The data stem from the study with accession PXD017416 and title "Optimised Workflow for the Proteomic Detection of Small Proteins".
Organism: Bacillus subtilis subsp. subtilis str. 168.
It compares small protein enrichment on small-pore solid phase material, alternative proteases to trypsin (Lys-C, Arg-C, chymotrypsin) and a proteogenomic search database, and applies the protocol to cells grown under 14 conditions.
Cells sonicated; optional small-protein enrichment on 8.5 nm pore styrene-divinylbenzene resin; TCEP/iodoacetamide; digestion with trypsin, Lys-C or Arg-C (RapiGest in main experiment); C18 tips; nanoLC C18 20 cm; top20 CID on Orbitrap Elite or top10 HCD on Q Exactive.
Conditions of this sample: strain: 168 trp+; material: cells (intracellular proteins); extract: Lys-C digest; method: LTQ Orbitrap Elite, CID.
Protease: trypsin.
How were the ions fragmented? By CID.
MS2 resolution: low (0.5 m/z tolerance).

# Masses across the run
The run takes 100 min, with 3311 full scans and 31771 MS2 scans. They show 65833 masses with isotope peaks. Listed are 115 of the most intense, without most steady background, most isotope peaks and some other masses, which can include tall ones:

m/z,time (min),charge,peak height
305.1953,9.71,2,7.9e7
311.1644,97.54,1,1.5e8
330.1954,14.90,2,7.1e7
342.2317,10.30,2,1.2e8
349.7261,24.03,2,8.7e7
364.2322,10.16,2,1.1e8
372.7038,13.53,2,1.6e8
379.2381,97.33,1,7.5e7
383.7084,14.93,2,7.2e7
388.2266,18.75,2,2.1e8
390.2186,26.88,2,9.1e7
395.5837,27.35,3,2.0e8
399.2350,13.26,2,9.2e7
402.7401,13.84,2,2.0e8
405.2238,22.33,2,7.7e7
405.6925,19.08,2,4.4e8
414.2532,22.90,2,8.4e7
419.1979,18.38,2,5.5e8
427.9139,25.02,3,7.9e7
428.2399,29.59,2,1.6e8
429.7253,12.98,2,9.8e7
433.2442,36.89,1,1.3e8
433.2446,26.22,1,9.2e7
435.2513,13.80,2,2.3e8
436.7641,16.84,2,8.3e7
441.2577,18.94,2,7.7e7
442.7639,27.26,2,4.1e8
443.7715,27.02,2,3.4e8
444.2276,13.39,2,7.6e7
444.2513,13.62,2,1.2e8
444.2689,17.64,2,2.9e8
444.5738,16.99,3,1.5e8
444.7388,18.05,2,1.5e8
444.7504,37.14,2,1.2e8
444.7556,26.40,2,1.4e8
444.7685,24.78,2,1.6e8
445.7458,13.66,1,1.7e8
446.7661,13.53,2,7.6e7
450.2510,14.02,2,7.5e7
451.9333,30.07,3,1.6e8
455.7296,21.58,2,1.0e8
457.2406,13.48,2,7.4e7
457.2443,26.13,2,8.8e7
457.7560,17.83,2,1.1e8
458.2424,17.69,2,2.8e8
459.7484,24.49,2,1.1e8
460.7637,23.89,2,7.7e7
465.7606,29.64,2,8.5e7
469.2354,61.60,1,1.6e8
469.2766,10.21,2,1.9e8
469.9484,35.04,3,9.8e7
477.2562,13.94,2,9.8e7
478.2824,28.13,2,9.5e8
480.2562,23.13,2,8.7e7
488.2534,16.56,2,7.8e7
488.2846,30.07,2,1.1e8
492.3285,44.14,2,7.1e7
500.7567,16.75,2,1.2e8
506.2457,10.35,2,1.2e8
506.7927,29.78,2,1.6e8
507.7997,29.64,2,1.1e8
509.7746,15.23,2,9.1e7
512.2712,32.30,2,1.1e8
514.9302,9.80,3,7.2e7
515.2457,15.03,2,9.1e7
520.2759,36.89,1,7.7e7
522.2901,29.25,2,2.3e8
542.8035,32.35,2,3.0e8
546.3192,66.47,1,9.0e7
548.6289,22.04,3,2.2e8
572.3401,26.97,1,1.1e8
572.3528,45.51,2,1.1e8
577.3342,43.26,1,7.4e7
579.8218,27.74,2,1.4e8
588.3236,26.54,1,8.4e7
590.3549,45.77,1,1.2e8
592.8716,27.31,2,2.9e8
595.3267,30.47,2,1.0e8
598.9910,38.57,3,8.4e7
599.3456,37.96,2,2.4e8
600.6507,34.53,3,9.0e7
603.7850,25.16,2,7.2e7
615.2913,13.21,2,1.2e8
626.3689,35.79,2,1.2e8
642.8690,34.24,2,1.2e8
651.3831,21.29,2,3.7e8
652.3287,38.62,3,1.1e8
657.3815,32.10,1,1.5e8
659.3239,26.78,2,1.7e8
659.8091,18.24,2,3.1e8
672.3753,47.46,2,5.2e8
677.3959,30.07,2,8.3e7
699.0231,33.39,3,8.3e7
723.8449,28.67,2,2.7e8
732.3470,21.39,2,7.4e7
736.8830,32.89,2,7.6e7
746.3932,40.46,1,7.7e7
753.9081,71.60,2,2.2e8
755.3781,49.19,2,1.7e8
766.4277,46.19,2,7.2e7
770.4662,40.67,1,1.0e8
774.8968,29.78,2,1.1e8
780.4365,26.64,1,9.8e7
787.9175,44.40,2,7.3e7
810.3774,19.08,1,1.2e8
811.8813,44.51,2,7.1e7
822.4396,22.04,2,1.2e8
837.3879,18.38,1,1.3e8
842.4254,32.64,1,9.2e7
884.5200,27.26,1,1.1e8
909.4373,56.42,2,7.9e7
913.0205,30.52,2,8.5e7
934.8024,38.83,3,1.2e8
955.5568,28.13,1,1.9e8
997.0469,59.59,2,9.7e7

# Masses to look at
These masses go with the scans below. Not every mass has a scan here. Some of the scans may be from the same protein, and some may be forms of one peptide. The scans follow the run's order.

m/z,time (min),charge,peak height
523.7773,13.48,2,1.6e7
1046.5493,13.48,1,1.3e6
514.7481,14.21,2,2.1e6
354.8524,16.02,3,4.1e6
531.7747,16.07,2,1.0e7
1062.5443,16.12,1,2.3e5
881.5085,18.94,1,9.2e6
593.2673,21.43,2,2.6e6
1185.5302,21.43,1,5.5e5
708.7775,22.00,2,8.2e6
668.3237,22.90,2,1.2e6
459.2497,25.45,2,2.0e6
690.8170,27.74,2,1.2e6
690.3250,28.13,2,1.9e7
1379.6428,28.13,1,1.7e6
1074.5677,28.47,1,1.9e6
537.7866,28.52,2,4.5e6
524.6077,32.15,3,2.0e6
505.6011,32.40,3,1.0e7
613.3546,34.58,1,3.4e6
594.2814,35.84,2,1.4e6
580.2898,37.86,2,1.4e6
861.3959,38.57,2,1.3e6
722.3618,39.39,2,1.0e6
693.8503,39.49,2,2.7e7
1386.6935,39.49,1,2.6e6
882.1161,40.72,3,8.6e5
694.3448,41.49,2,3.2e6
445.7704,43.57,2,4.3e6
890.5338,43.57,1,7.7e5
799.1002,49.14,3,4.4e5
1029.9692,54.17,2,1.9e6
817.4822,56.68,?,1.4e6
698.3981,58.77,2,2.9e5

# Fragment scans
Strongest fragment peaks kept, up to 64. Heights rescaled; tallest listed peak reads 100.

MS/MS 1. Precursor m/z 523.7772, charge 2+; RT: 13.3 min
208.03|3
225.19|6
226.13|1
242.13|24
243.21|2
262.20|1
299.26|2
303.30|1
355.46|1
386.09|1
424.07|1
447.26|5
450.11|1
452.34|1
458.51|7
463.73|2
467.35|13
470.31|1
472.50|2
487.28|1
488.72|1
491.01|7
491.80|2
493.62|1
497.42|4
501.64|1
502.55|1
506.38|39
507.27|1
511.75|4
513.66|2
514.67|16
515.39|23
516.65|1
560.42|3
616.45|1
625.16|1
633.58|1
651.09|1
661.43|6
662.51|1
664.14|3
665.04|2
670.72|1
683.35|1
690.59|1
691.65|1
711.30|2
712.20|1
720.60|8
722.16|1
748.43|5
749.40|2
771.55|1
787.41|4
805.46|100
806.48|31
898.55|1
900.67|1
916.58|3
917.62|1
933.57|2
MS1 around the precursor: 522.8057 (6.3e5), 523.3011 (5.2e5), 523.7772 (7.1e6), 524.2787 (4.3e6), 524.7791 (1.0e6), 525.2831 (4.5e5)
Rank 1: LQGSTINADK
ID confidence: 99%
Fragment assignments: 225.19: b2-NH3, 242.13: b2, 447.26: y4, 467.35: y9(2+), 514.67: parent-H2O(2+), 560.42: y5, 661.43: y6, 662.51: y6 M+1, 748.43: y7, 749.40: y7 M+1, 787.41: y8-H2O, 805.46: y8, 806.48: y8 M+1, 916.58: y9-NH3, 917.62: y9-NH3 M+1

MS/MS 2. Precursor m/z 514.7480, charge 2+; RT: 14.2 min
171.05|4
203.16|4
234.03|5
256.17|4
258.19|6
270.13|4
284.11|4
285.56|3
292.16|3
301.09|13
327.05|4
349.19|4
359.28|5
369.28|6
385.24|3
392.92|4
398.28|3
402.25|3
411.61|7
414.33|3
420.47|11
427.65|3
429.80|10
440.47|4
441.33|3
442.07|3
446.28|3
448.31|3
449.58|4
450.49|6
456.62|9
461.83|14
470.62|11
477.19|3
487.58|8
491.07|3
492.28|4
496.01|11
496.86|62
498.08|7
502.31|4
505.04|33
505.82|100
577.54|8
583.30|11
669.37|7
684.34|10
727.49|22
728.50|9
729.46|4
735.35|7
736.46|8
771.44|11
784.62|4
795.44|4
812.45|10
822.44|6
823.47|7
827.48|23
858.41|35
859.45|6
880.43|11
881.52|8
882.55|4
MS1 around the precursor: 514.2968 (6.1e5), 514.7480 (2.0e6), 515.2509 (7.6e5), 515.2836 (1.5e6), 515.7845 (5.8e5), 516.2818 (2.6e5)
Rank 1: GLSSTYADSK
ID confidence: 99%
Fragment assignments: 171.05: b2, 258.19: b3, 292.16: y5(2+), 349.19: y3, 402.25: y4-H2O, 429.80: y8(2+), 446.28: b5, 505.82: parent-H2O(2+), 583.30: y5, 684.34: y6, 771.44: y7, 795.44: b8, 858.41: y8, 859.45: y8 M+1

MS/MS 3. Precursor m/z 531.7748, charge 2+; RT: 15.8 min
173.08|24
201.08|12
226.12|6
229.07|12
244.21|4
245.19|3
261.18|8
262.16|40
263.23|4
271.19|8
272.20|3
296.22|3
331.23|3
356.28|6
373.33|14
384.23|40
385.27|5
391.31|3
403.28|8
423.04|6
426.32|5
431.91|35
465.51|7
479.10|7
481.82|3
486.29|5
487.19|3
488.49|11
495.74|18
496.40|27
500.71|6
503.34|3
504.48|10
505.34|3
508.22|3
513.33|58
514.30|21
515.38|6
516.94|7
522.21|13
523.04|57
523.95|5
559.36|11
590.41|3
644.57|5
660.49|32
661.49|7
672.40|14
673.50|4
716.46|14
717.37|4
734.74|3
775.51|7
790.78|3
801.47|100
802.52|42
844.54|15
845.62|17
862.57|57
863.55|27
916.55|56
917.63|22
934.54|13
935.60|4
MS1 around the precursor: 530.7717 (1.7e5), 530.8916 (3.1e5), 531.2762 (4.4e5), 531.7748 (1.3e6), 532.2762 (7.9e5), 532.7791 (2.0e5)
Rank 1: SLSDRIEDK
ID confidence: 99%
Fragment assignments: 173.08: a2, 201.08: b2, 262.16: y2, 373.33: y3-H2O, 391.31: y3, 403.28: b4, 431.91: y7(2+), 486.29: y4-H2O, 488.49: y8(2+), 504.48: y4, 505.34: y4 M+1, 523.04: parent-H2O(2+), 559.36: b5, 660.49: y5, 661.49: y5 M+1, 672.40: b6, 673.50: b6 M+1, 775.51: y6, 801.47: b7, 802.52: b7 M+1, 844.54: y7-H2O, 862.57: y7, 863.55: y7 M+1, 916.55: b8, 917.63: b8 M+1

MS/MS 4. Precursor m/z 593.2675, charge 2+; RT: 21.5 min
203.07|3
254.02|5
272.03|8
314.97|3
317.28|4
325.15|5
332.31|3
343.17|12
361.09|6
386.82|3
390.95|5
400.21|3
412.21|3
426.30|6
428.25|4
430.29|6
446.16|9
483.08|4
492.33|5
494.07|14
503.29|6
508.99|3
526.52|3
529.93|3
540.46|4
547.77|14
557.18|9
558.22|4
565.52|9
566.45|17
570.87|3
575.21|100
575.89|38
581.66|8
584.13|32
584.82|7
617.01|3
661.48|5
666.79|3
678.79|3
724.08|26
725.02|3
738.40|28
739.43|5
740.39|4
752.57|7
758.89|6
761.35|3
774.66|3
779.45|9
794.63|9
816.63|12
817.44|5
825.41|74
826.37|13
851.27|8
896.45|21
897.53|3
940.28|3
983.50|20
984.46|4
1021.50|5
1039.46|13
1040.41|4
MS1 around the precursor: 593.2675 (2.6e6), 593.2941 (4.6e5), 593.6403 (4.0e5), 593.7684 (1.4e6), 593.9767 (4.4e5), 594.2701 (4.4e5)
Rank 1: N[+0.9840]SSASYEEAVK
ID confidence: 99%
Fragment assignments: 203.07: b2, 272.03: b3-H2O, 317.28: y3, 343.17: b4-H2O, 361.09: b4, 428.25: y4-H2O, 446.16: y4, 492.33: y9(2+), 575.21: y5, 584.13: parent-H2O(2+), 738.40: y6, 739.43: y6 M+1, 825.41: y7, 826.37: y7 M+1, 851.27: b8-H2O, 896.45: y8, 897.53: y8 M+1, 940.28: b9, 983.50: y9, 984.46: y9 M+1, 1021.50: b10-H2O, 1039.46: b10, 1040.41: b10 M+1

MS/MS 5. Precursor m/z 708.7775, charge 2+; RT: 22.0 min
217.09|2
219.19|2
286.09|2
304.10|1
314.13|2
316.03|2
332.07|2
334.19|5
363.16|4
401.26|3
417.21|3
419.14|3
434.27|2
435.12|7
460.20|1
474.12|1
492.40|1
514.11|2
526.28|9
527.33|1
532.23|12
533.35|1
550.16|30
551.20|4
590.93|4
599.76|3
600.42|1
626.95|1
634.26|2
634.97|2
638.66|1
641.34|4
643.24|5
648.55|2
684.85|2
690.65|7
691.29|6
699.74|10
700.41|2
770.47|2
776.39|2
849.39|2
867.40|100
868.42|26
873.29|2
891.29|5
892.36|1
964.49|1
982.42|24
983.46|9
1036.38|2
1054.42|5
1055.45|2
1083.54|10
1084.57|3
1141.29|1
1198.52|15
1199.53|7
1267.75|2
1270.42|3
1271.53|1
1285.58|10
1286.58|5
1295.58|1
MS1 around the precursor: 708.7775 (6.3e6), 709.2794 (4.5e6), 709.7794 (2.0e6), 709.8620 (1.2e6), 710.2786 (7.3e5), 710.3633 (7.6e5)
Rank 1: MSDTDPEDYSEK
ID confidence: 99%
Fragment assignments: 219.19: b2, 334.19: b3, 363.16: y3, 417.21: b4-H2O, 435.12: b4, 526.28: y4, 527.33: y4 M+1, 532.23: b5-H2O, 533.35: b5-H2O M+1, 550.16: b5, 551.20: b5 M+1, 590.93: y10-H2O(2+), 599.76: y10(2+), 634.26: y11-H2O(2+), 641.34: y5, 643.24: y11(2+), 699.74: parent-H2O(2+), 849.39: y7-H2O, 867.40: y7, 868.42: y7 M+1, 891.29: b8, 892.36: b8 M+1, 982.42: y8, 983.46: y8 M+1, 1054.42: b9, 1055.45: b9 M+1, 1083.54: y9, 1084.57: y9 M+1, 1198.52: y10, 1199.53: y10 M+1, 1270.42: b11, 1271.53: b11 M+1, 1285.58: y11, 1286.58: y11 M+1

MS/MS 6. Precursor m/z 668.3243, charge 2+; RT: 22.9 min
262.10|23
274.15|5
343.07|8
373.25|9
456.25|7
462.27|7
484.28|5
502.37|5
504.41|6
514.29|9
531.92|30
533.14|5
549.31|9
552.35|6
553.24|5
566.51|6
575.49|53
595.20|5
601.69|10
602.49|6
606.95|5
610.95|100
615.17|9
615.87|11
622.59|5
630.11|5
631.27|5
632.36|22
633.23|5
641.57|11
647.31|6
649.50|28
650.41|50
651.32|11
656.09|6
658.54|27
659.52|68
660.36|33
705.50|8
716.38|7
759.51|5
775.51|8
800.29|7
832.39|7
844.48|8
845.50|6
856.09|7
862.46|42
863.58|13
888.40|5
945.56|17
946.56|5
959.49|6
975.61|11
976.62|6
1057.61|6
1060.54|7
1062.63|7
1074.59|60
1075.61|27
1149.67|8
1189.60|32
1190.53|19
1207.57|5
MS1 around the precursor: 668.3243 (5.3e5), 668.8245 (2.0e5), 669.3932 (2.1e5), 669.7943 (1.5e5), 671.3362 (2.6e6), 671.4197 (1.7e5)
Relative to scan 3, this peptide measures about 273.10 Da heavier. Recurring here: scan 3's y2, y4, y6 and y7. Moved by the same mass: that scan's b5 to 832.39 (b8 here), b6 to 945.56 (b9 here), b7 to 1074.59 (b10 here), b8 to 1189.60 (b11 here).
Rank 1: DASSLSDRIEDK
ID confidence: 99%
Fragment assignments: 262.10: y2, 274.15: b3, 343.07: b4-H2O, 373.25: y3-H2O, 456.25: b5-H2O, 504.41: y4, 531.92: y9(2+), 575.49: y10(2+), 610.95: y11(2+), 659.52: parent-H2O(2+), 775.51: y6, 832.39: b8, 844.48: y7-H2O, 862.46: y7, 863.58: y7 M+1, 945.56: b9, 946.56: b9 M+1, 975.61: y8, 976.62: y8 M+1, 1057.61: b10-NH3, 1062.63: y9, 1074.59: b10, 1075.61: b10 M+1, 1149.67: y10, 1189.60: b11, 1190.53: b11 M+1

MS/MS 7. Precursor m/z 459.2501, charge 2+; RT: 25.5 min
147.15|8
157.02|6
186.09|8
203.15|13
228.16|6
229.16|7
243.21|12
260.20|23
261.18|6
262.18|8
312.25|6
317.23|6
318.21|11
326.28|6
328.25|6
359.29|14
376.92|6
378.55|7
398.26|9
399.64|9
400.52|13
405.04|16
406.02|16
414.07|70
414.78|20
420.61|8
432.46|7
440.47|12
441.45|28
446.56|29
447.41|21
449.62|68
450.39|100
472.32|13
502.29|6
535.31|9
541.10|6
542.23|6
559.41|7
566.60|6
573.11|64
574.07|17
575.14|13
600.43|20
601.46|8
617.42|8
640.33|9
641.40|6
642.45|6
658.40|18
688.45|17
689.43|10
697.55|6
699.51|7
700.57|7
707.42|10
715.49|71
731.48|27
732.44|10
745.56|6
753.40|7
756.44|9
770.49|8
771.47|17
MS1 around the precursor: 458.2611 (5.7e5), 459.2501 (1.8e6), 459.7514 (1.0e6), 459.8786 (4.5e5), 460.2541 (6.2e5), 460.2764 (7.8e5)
Rank 1: SDDQLVLK
ID confidence: 99%
Fragment assignments: 147.15: y1, 203.15: b2, 243.21: y2-NH3, 260.20: y2, 318.21: b3, 359.29: y3, 450.39: parent-H2O(2+), 472.32: y4, 559.41: b5, 600.43: y5, 601.46: y5 M+1, 640.33: b6-H2O, 658.40: b6, 697.55: y6-H2O, 715.49: y6, 753.40: b7-H2O, 771.47: b7

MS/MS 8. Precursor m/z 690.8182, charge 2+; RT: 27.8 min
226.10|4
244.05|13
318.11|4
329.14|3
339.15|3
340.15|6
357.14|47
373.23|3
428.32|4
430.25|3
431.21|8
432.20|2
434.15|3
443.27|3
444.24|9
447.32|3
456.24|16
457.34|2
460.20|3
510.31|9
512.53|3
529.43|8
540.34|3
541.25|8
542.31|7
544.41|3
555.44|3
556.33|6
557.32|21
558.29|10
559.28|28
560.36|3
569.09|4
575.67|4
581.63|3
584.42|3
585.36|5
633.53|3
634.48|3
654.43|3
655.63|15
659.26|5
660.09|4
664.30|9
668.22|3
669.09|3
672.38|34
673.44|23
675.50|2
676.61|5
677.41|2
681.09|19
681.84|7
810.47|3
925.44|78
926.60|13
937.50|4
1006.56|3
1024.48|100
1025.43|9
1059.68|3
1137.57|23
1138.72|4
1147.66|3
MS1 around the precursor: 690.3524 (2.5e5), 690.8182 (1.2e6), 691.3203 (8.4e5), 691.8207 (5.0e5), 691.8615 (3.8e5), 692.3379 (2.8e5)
Rank 1: NEIVN[+0.9840]DFNESAK
ID confidence: 98%
Fragment assignments: 226.10: b2-H2O, 244.05: b2, 329.14: a3, 339.15: b3-H2O, 340.15: b3-NH3, 357.14: b3, 428.32: a4, 434.15: y4, 456.24: b4, 457.34: b4 M+1, 668.22: b6-H2O, 681.84: parent-H2O(2+), 810.47: y7, 925.44: y8, 926.60: y8 M+1, 1024.48: y9, 1025.43: y9 M+1, 1137.57: y10, 1138.72: y10 M+1

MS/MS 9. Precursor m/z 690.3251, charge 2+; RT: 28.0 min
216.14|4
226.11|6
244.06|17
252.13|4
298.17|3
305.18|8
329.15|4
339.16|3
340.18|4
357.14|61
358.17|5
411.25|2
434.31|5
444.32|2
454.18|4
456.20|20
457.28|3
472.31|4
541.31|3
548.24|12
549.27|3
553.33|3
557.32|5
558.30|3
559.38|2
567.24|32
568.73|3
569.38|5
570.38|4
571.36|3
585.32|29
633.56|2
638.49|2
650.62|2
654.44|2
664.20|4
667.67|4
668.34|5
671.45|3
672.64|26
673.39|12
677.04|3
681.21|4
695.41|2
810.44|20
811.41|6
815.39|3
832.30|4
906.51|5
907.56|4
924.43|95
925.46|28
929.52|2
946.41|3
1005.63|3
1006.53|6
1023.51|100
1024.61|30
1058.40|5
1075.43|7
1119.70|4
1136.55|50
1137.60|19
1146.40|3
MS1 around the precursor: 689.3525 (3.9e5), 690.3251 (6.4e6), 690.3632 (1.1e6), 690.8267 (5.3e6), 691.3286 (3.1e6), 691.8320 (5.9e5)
Against scan 8, the neutral mass is about 0.99 Da lighter. Shared peaks include that scan's b2, b3, b4, y4 and y7.
Rank 1: NEIVNDFNESAK
ID confidence: 99%
Fragment assignments: 216.14: a2, 226.11: b2-H2O, 244.06: b2, 305.18: y3, 329.15: a3, 339.16: b3-H2O, 340.18: b3-NH3, 357.14: b3, 358.17: b3 M+1, 434.31: y4, 456.20: b4, 457.28: b4 M+1, 548.24: y5, 549.27: y5 M+1, 553.33: b5-NH3, 568.73: y10(2+), 668.34: b6-NH3, 695.41: y6, 810.44: y7, 811.41: y7 M+1, 815.39: b7-NH3, 832.30: b7, 924.43: y8, 925.46: y8 M+1, 946.41: b8, 1006.53: y9-NH3, 1023.51: y9, 1024.61: y9 M+1, 1058.40: b9-NH3, 1075.43: b9, 1136.55: y10, 1137.60: y10 M+1

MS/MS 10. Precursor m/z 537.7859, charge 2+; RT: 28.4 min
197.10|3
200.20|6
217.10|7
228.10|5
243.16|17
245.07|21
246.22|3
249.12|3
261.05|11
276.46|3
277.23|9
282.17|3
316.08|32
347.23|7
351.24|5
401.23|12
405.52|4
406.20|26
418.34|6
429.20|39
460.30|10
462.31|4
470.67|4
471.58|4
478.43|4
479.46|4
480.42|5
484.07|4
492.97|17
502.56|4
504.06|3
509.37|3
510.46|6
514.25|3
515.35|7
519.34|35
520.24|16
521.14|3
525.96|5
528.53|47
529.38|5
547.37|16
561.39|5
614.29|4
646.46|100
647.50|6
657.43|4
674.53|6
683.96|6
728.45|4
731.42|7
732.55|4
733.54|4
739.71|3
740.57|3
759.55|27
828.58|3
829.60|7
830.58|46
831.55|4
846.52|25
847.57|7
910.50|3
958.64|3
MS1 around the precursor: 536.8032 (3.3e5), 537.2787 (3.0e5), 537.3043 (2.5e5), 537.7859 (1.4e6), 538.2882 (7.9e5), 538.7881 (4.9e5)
Rank 1: DEAIVEATVK
ID confidence: 99%
Fragment assignments: 217.10: a2, 245.07: b2, 316.08: b3, 347.23: y3, 401.23: a4 or y4-NH3, 418.34: y4, 429.20: b4, 510.46: b5-H2O, 547.37: y5, 646.46: y6, 647.50: y6 M+1, 657.43: b6, 728.45: b7, 759.55: y7, 829.60: b8, 830.58: y8, 831.55: y8 M+1, 910.50: b9-H2O

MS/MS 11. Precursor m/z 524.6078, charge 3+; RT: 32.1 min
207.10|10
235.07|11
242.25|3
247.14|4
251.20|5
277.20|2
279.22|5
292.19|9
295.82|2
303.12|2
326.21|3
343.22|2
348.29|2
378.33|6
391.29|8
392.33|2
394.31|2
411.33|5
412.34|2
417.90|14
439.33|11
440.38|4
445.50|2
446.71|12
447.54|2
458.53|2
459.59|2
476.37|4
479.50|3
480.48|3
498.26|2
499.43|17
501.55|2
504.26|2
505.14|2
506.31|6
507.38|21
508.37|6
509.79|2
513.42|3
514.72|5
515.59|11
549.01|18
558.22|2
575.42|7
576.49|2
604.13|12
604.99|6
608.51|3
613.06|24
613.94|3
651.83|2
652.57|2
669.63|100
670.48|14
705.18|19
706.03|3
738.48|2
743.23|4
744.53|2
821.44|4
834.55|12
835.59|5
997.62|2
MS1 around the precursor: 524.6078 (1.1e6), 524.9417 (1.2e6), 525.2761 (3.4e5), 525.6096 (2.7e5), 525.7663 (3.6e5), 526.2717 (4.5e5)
Rank 1: YALQVYPEEFK[+57.0215]K
ID confidence: 40%
Not ruled out: YALQVYPEE[+57.0215]FKK 25%; YALQVYPE[+57.0215]EFKK 5%
These differ only in where the modification sits.
Fragment assignments, taking the likeliest candidate: 207.10: a2, 235.07: b2, 348.29: b3, 417.90: y6(2+), 446.71: y10(3+), 476.37: b4, 479.50: y3, 499.43: y7(2+), 549.01: y8(2+), 575.42: b5, 576.49: b5 M+1, 604.13: y9-H2O(2+), 608.51: y4, 613.06: y9(2+), 669.63: y10(2+), 705.18: y11(2+), 738.48: b6, 834.55: y6, 997.62: y7

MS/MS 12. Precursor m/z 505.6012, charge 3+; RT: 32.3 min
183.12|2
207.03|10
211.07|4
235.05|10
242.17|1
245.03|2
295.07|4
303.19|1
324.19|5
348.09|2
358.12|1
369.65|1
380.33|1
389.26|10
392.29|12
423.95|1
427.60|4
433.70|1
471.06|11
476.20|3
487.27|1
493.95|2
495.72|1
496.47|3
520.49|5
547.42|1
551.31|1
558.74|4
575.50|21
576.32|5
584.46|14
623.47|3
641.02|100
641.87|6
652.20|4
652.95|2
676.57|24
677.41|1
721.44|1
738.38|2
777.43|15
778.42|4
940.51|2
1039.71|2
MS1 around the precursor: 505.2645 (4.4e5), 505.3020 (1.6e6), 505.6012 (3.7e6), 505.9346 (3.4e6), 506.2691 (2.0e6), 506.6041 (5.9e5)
Rank 1: YALQVYPEEFKK
ID confidence: 99%
Fragment assignments: 207.03: a2, 235.05: b2, 348.09: b3, 389.26: y6(2+), 427.60: y10(3+), 471.06: y7(2+), 476.20: b4, 520.49: y8(2+), 575.50: y9-H2O(2+) or b5, 584.46: y9(2+), 641.02: y10(2+), 676.57: y11(2+), 738.38: b6, 777.43: y6, 778.42: y6 M+1, 940.51: y7

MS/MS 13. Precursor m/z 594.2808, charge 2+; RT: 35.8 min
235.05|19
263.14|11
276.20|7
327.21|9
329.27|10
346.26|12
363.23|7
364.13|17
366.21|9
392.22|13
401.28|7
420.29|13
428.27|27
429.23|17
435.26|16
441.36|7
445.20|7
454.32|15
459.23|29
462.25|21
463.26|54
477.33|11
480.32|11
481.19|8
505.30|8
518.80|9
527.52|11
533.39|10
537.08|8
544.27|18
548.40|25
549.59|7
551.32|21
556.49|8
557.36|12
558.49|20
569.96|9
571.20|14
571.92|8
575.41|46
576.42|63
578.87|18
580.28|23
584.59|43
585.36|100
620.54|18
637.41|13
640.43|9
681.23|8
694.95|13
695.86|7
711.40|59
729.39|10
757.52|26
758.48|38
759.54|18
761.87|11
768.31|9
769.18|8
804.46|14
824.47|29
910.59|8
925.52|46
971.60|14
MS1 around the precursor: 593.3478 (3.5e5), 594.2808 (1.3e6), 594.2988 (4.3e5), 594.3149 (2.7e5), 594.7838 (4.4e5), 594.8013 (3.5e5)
Rank 1: DFTLYQGDTK
ID confidence: 99%
Fragment assignments: 263.14: b2, 346.26: b3-H2O or y3-NH3, 363.23: y3, 364.13: b3, 420.29: y4, 459.23: b4-H2O, 463.26: y8(2+), 477.33: b4, 537.08: y9(2+), 548.40: y5, 549.59: y5 M+1, 585.36: parent-H2O(2+), 640.43: b5, 711.40: y6, 768.31: b6, 824.47: y7, 925.52: y8

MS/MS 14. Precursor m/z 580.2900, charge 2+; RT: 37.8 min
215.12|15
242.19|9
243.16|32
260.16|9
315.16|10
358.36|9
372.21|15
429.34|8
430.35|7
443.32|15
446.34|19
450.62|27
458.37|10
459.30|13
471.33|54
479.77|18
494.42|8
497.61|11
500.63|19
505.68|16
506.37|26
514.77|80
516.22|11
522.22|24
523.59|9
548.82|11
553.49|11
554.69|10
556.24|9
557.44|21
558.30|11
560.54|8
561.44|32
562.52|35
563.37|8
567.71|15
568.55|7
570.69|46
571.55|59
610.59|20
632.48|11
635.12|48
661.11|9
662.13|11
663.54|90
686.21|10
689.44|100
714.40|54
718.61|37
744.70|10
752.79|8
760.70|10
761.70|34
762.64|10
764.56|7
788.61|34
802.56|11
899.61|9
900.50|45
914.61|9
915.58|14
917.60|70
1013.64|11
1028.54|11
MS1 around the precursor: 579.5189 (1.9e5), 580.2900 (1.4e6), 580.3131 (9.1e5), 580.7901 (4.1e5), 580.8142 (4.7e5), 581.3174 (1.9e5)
Rank 1: KNDIDQWQL
ID confidence: 99%
Fragment assignments: 215.12: a2, 242.19: y2-H2O, 243.16: b2, 260.16: y2, 358.36: b3, 443.32: a4, 446.34: y3, 471.33: b4, 514.77: b8(2+), 571.55: parent-H2O(2+), 689.44: y5, 714.40: b6, 802.56: y6, 900.50: b7, 917.60: y7, 1028.54: b8

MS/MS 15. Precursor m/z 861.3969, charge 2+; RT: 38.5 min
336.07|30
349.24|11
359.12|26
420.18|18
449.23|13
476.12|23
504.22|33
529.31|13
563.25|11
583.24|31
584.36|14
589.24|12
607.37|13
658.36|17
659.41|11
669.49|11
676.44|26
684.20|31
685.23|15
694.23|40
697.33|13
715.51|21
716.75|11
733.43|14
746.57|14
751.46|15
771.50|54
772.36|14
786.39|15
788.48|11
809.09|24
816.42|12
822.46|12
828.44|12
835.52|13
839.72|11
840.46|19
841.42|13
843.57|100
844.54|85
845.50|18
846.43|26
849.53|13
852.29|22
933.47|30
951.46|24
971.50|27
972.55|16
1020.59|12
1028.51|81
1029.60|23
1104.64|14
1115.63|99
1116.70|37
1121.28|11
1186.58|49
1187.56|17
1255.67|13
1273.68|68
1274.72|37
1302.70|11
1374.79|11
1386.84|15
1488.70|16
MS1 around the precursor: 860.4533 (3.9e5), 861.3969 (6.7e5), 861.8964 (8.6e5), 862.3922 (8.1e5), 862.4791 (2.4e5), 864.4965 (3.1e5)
Compared with scan 2, this peptide measures about 693.30 Da heavier. Shared peaks include scan 2's y3, y5, y6 and y7. Shifted by that mass: that scan's b3 to 951.46 (b10 here), b8 to 1488.70 (b15 here).
Rank 1: DGYLSASGLSSTYADSK
ID confidence: 99%
Fragment assignments: 336.07: b3, 349.24: y3, 420.18: y4, 449.23: b4, 583.24: y5, 584.36: y5 M+1, 589.24: b6-H2O, 607.37: b6, 676.44: b7-H2O, 684.20: y6, 685.23: y6 M+1, 694.23: b7, 733.43: b8-H2O, 751.46: b8, 771.50: y7, 772.36: y7 M+1, 840.46: y8-H2O, 841.42: y8-H2O M+1, 846.43: b9-H2O, 852.29: parent-H2O(2+), 933.47: b10-H2O, 951.46: b10, 971.50: y9, 972.55: y9 M+1, 1020.59: b11-H2O, 1028.51: y10, 1029.60: y10 M+1, 1115.63: y11, 1116.70: y11 M+1, 1186.58: y12, 1187.56: y12 M+1, 1255.67: y13-H2O, 1273.68: y13, 1274.72: y13 M+1, 1302.70: b13, 1386.84: y14, 1488.70: b15

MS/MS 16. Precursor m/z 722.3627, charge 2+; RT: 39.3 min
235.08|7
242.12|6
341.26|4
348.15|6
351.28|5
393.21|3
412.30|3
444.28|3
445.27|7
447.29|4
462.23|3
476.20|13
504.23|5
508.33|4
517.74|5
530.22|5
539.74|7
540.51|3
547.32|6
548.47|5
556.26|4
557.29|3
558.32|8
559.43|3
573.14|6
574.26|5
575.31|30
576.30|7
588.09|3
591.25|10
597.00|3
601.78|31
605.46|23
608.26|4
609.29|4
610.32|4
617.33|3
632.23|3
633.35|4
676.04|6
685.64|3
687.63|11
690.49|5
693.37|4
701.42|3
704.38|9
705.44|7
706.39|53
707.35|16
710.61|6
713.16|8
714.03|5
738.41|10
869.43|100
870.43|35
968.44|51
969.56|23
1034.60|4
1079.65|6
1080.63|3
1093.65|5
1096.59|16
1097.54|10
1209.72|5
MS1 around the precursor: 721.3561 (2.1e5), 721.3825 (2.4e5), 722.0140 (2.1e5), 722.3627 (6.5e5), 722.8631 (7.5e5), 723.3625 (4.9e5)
Rank 1: unidentified

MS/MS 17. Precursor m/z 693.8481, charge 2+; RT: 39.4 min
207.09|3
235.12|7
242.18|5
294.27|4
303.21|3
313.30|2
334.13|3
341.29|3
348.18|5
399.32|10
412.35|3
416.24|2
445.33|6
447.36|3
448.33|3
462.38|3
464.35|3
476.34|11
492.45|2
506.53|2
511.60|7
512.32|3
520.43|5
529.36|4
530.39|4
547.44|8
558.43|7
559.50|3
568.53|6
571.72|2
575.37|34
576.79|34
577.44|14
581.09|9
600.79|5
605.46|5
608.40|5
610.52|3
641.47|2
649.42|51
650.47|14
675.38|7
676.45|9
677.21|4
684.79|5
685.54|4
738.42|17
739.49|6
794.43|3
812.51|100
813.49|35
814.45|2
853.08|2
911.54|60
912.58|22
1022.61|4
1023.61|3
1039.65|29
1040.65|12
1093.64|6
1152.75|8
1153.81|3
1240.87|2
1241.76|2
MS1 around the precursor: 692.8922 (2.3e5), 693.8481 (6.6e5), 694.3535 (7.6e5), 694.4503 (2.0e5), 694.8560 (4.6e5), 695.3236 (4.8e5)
Compared with scan 12, this peptide measures about 128.10 Da lighter. Recurring here: scan 12's b2, b3, b4 and b6. Shifted by that mass, divided by the ion's charge: scan 12's y6 to 649.42 (y5 here), y7 to 812.51 (y6 here), y9(2+) to 520.43 (y8(2+) here), y10(2+) to 576.79 (y9(2+) here).
Rank 1: YALQVYPEEFK
ID confidence: 99%
Fragment assignments: 235.12: b2, 294.27: y2, 348.18: b3, 476.34: b4, 520.43: y8(2+), 547.44: a5, 558.43: b5-NH3, 559.50: b5-NH3 M+1, 575.37: b5, 576.79: y9(2+), 649.42: y5, 650.47: y5 M+1, 738.42: b6, 739.49: b6 M+1, 794.43: y6-H2O, 812.51: y6, 813.49: y6 M+1, 911.54: y7, 912.58: y7 M+1, 1022.61: y8-NH3, 1023.61: y8-NH3 M+1, 1039.65: y8, 1040.65: y8 M+1, 1093.64: b9, 1152.75: y9, 1153.81: y9 M+1

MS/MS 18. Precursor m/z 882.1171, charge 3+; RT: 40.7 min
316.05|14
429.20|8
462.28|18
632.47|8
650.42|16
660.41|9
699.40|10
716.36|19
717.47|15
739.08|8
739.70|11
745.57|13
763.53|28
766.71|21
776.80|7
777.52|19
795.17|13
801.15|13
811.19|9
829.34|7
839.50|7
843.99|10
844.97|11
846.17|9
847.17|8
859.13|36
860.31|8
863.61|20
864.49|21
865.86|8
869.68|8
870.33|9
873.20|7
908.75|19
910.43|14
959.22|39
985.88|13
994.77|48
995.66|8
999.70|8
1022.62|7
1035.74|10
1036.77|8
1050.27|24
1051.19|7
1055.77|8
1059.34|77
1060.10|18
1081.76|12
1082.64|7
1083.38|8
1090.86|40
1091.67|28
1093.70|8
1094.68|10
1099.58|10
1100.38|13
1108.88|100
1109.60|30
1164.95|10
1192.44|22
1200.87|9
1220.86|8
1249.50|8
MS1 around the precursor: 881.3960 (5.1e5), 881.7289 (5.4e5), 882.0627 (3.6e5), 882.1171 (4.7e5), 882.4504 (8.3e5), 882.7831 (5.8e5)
Rank 1: DEAIVEATVKPVDASSLSDRIE[+57.0215]DK
ID confidence: 30%
Not ruled out: DEAIVEATVKPVDASSLSD[+57.0215]RIEDK 10%; DEAIVEATVKPVD[+57.0215]ASSLSDRIEDK 10%; DEAIVEATVKPVDASSLSDRIED[+57.0215]K 10%
These differ only in where the modification sits.
Fragment assignments, taking the likeliest candidate: 316.05: b3, 429.20: b4, 699.40: y5-H2O, 739.70: y20(3+), 763.53: b15(2+), 795.17: y14(2+) or b22(3+), 829.34: b8, 843.99: y23(3+), 859.13: y15(2+), 863.61: b17(2+), 908.75: y16(2+), 910.43: b9-H2O, 959.22: y17(2+), 994.77: y18(2+), 1059.34: y19(2+), 1108.88: y20(2+), 1200.87: y22(2+), 1249.50: b23(2+)

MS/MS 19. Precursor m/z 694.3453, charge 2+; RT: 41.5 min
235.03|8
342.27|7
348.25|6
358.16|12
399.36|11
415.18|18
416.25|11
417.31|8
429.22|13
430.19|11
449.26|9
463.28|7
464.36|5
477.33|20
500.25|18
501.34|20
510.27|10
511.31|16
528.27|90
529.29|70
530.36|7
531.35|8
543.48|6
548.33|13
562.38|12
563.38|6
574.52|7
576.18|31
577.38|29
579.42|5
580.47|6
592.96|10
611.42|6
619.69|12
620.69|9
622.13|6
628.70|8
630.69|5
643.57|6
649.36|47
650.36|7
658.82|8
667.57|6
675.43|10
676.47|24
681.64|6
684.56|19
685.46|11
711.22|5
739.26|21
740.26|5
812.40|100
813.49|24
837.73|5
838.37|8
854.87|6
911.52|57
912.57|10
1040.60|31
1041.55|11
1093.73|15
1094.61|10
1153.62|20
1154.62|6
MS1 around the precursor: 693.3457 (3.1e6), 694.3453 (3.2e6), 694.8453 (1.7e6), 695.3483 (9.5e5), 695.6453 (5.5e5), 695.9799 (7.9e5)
Relative to scan 17, the neutral mass is about 0.99 Da heavier. Shared peaks include scan 17's b2, b3, y5, y6 and y7.
Rank 1: YALQ[+0.9840]VYPEEFK
ID confidence: 99%
Fragment assignments: 235.03: b2, 348.25: b3, 449.26: a4, 477.33: b4, 548.33: a5, 576.18: b5, 649.36: y5, 650.36: y5 M+1, 739.26: b6, 740.26: b6 M+1, 812.40: y6, 813.49: y6 M+1, 911.52: y7, 912.57: y7 M+1, 1040.60: y8, 1041.55: y8 M+1, 1153.62: y9, 1154.62: y9 M+1

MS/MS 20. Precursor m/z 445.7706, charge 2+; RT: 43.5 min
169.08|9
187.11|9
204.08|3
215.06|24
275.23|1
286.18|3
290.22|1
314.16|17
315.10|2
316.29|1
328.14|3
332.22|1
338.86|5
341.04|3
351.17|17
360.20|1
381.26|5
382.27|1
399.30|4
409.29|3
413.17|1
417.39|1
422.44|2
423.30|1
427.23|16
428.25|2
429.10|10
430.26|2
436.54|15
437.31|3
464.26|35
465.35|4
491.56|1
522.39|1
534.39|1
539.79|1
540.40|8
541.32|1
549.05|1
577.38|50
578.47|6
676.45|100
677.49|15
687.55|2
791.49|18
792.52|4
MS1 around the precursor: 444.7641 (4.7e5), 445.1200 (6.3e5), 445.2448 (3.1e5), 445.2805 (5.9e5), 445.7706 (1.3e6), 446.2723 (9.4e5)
Rank 1: VDVLLFGK
ID confidence: 99%
Fragment assignments: 187.11: a2 or y2-NH3, 204.08: y2, 215.06: b2, 286.18: a3, 314.16: b3, 338.86: y6(2+), 351.17: y3, 399.30: a4, 409.29: b4-H2O, 427.23: b4, 428.25: b4 M+1, 436.54: parent-H2O(2+), 464.26: y4, 465.35: y4 M+1, 540.40: b5, 541.32: b5 M+1, 577.38: y5, 578.47: y5 M+1, 676.45: y6, 677.49: y6 M+1, 687.55: b6, 791.49: y7, 792.52: y7 M+1

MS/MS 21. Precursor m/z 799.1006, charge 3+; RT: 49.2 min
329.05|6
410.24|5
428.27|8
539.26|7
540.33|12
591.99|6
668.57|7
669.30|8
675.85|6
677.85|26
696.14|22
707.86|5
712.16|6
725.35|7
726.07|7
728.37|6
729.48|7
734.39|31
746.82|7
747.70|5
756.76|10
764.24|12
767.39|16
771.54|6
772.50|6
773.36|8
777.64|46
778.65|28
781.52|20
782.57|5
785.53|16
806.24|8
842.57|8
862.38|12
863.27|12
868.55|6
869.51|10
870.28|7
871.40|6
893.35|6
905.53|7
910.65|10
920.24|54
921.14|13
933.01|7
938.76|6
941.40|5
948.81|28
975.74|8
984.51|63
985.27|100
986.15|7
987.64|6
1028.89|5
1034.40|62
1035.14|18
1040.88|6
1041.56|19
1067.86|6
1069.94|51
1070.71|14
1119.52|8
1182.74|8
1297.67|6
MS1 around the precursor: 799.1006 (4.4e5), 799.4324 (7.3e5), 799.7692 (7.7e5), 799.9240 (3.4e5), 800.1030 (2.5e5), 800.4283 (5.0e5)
Rank 1: GTVAVEDIGYPELILRDGPGVPK
ID confidence: 99%
Fragment assignments: 329.05: b4, 410.24: b5-H2O, 428.27: b5, 539.26: b6-H2O, 669.30: y7, 696.14: y13(2+), 729.48: b14(2+), 767.39: b8-H2O, 777.64: y14(2+), 785.53: b8, 806.24: y15(2+), 842.57: b9, 862.38: y16(2+), 920.24: y17(2+), 975.74: y18-H2O(2+), 984.51: y18(2+), 1034.40: y19(2+), 1069.94: y20(2+)

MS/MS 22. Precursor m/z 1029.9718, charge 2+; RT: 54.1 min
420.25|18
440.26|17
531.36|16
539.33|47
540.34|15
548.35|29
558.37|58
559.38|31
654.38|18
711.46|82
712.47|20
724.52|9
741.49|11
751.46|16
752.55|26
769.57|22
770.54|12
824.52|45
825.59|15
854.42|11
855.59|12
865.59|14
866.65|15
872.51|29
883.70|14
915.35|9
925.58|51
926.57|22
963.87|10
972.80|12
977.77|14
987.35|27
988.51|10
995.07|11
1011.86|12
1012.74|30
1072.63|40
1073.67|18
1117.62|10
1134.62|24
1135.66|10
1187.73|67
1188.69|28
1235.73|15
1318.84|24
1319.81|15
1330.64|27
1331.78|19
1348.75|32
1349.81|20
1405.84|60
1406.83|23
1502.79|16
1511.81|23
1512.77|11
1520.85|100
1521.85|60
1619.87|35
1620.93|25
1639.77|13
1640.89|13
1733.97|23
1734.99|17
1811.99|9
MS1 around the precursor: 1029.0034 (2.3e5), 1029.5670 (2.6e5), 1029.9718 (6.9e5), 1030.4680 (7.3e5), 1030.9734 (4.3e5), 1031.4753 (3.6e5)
Against scan 13, this peptide measures about 871.38 Da heavier. The peaks in common include that scan's y4, y5, y6, y7 and y8. Shifted by that mass: scan 13's b2 to 1134.62 (b10 here), b3 to 1235.73 (b11 here), b4 to 1348.75 (b12 here), b5 to 1511.81 (b13 here), b6 to 1639.77 (b14 here).
Rank 1: DPLNVDSMDFTLYQGDTK
ID confidence: 99%
Fragment assignments: 420.25: y4, 440.26: b4, 531.36: y5-NH3, 539.33: b5, 540.34: b5 M+1, 548.35: y5, 654.38: b6, 711.46: y6, 712.47: y6 M+1, 724.52: b7-NH3, 741.49: b7, 824.52: y7, 825.59: y7 M+1, 854.42: b8-H2O, 855.59: b8-NH3, 872.51: b8, 925.58: y8, 926.57: y8 M+1, 972.80: y17(2+), 1072.63: y9, 1073.67: y9 M+1, 1117.62: b10-NH3, 1134.62: b10, 1135.66: b10 M+1, 1187.73: y10, 1188.69: y10 M+1, 1235.73: b11, 1318.84: y11, 1319.81: y11 M+1, 1330.64: b12-H2O, 1331.78: b12-H2O M+1, 1348.75: b12, 1349.81: b12 M+1, 1405.84: y12, 1406.83: y12 M+1, 1502.79: y13-H2O, 1511.81: b13, 1512.77: b13 M+1, 1520.85: y13, 1521.85: y13 M+1, 1619.87: y14, 1620.93: y14 M+1, 1639.77: b14, 1640.89: b14 M+1, 1733.97: y15, 1734.99: y15 M+1, 1811.99: b16

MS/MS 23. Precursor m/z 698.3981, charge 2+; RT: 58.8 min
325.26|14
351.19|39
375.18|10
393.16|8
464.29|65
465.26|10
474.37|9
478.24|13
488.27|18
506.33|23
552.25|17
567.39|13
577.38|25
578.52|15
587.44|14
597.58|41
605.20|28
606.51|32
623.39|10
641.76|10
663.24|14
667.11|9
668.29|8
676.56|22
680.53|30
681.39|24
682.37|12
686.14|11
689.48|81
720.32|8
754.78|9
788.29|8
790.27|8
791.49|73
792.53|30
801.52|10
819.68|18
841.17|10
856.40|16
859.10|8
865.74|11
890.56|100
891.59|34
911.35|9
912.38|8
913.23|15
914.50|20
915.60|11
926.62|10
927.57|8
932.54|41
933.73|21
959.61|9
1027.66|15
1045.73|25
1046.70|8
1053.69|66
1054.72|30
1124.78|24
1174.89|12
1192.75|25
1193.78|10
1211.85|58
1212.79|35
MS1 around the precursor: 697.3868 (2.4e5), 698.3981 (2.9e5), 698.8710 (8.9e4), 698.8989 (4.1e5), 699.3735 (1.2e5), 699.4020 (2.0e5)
Compared with scan 20, this peptide measures about 505.25 Da heavier. Shared peaks include scan 20's y3, y4, y5, y6 and y7. Shifted by that mass: scan 20's b2 to 720.32 (b7 here), b4 to 932.54 (b9 here), b5 to 1045.73 (b10 here), b6 to 1192.75 (b11 here).
Rank 1: ALSAYVDVLLFGK
ID confidence: 99%
Fragment assignments: 325.26: b4-H2O, 351.19: y3, 464.29: y4, 465.26: y4 M+1, 478.24: a5, 488.27: b5-H2O, 506.33: b5, 577.38: y5, 587.44: b6-H2O, 606.51: y11(2+), 676.56: y6, 689.48: parent-H2O(2+), 720.32: b7, 791.49: y7, 792.53: y7 M+1, 801.52: b8-H2O, 890.56: y8, 891.59: y8 M+1, 914.50: b9-H2O, 915.60: b9-H2O M+1, 932.54: b9, 933.73: b9 M+1, 1027.66: b10-H2O, 1045.73: b10, 1046.70: b10 M+1, 1053.69: y9, 1054.72: y9 M+1, 1124.78: y10, 1192.75: b11, 1193.78: b11 M+1, 1211.85: y11, 1212.79: y11 M+1

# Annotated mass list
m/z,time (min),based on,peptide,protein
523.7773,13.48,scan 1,LQGSTINADK,ycdA
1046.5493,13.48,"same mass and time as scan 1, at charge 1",LQGSTINADK,ycdA
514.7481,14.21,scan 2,GLSSTYADSK,ycdA
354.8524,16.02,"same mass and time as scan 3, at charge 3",SLSDRIEDK,ycdA
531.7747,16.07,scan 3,SLSDRIEDK,ycdA
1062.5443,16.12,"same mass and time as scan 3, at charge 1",SLSDRIEDK,ycdA
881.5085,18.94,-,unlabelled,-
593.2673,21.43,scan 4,N[+0.9840]SSASYEEAVK,ycdA
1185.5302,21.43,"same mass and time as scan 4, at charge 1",N[+0.9840]SSASYEEAVK,ycdA
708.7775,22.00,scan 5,MSDTDPEDYSEK,ycdA
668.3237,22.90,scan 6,DASSLSDRIEDK,ycdA
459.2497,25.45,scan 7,SDDQLVLK,ycdA
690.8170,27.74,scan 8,NEIVN[+0.9840]DFNESAK,ycdA
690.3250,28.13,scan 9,NEIVNDFNESAK,ycdA
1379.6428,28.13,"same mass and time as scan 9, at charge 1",NEIVNDFNESAK,ycdA
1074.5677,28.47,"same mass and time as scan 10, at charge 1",DEAIVEATVK,ycdA
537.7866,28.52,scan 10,DEAIVEATVK,ycdA
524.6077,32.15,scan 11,YALQVYPEEFK[+57.0215]K (only a guess),"ycdA, if the peptide is right"
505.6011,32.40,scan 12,YALQVYPEEFKK,ycdA
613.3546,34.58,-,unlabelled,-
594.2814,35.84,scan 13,DFTLYQGDTK,ycdA
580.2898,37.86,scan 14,KNDIDQWQL,ycdA
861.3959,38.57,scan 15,DGYLSASGLSSTYADSK,ycdA
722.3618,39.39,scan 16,unlabelled,-
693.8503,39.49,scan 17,YALQVYPEEFK,ycdA
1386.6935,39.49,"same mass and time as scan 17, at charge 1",YALQVYPEEFK,ycdA
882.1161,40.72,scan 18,DEAIVEATVKPVDASSLSDRIE[+57.0215]DK (only a guess),"ycdA, if the peptide is right"
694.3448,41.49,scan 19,YALQ[+0.9840]VYPEEFK,ycdA
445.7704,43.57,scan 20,VDVLLFGK,ycdA
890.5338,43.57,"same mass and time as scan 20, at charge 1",VDVLLFGK,ycdA
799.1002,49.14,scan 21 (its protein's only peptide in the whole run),GTVAVEDIGYPELILRDGPGVPK,yycR (rests on one peptide)
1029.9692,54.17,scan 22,DPLNVDSMDFTLYQGDTK,ycdA
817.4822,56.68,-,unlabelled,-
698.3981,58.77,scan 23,ALSAYVDVLLFGK,ycdA

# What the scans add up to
- Scans 1, 2, 3, 4, 5, 6, 7, 8, 9, 10, 12, 13, 14, 15, 17, 19, 20, 22 and 23: 17 peptides of Uncharacterized lipoprotein YcdA (ycdA, O34538). These scans cover residues 63-70, 81-120, 177-189, 203-231, 260-269, 272-283, 291-313 and 329-337 of its 354 residues. Scans 11 and 18 may belong here too.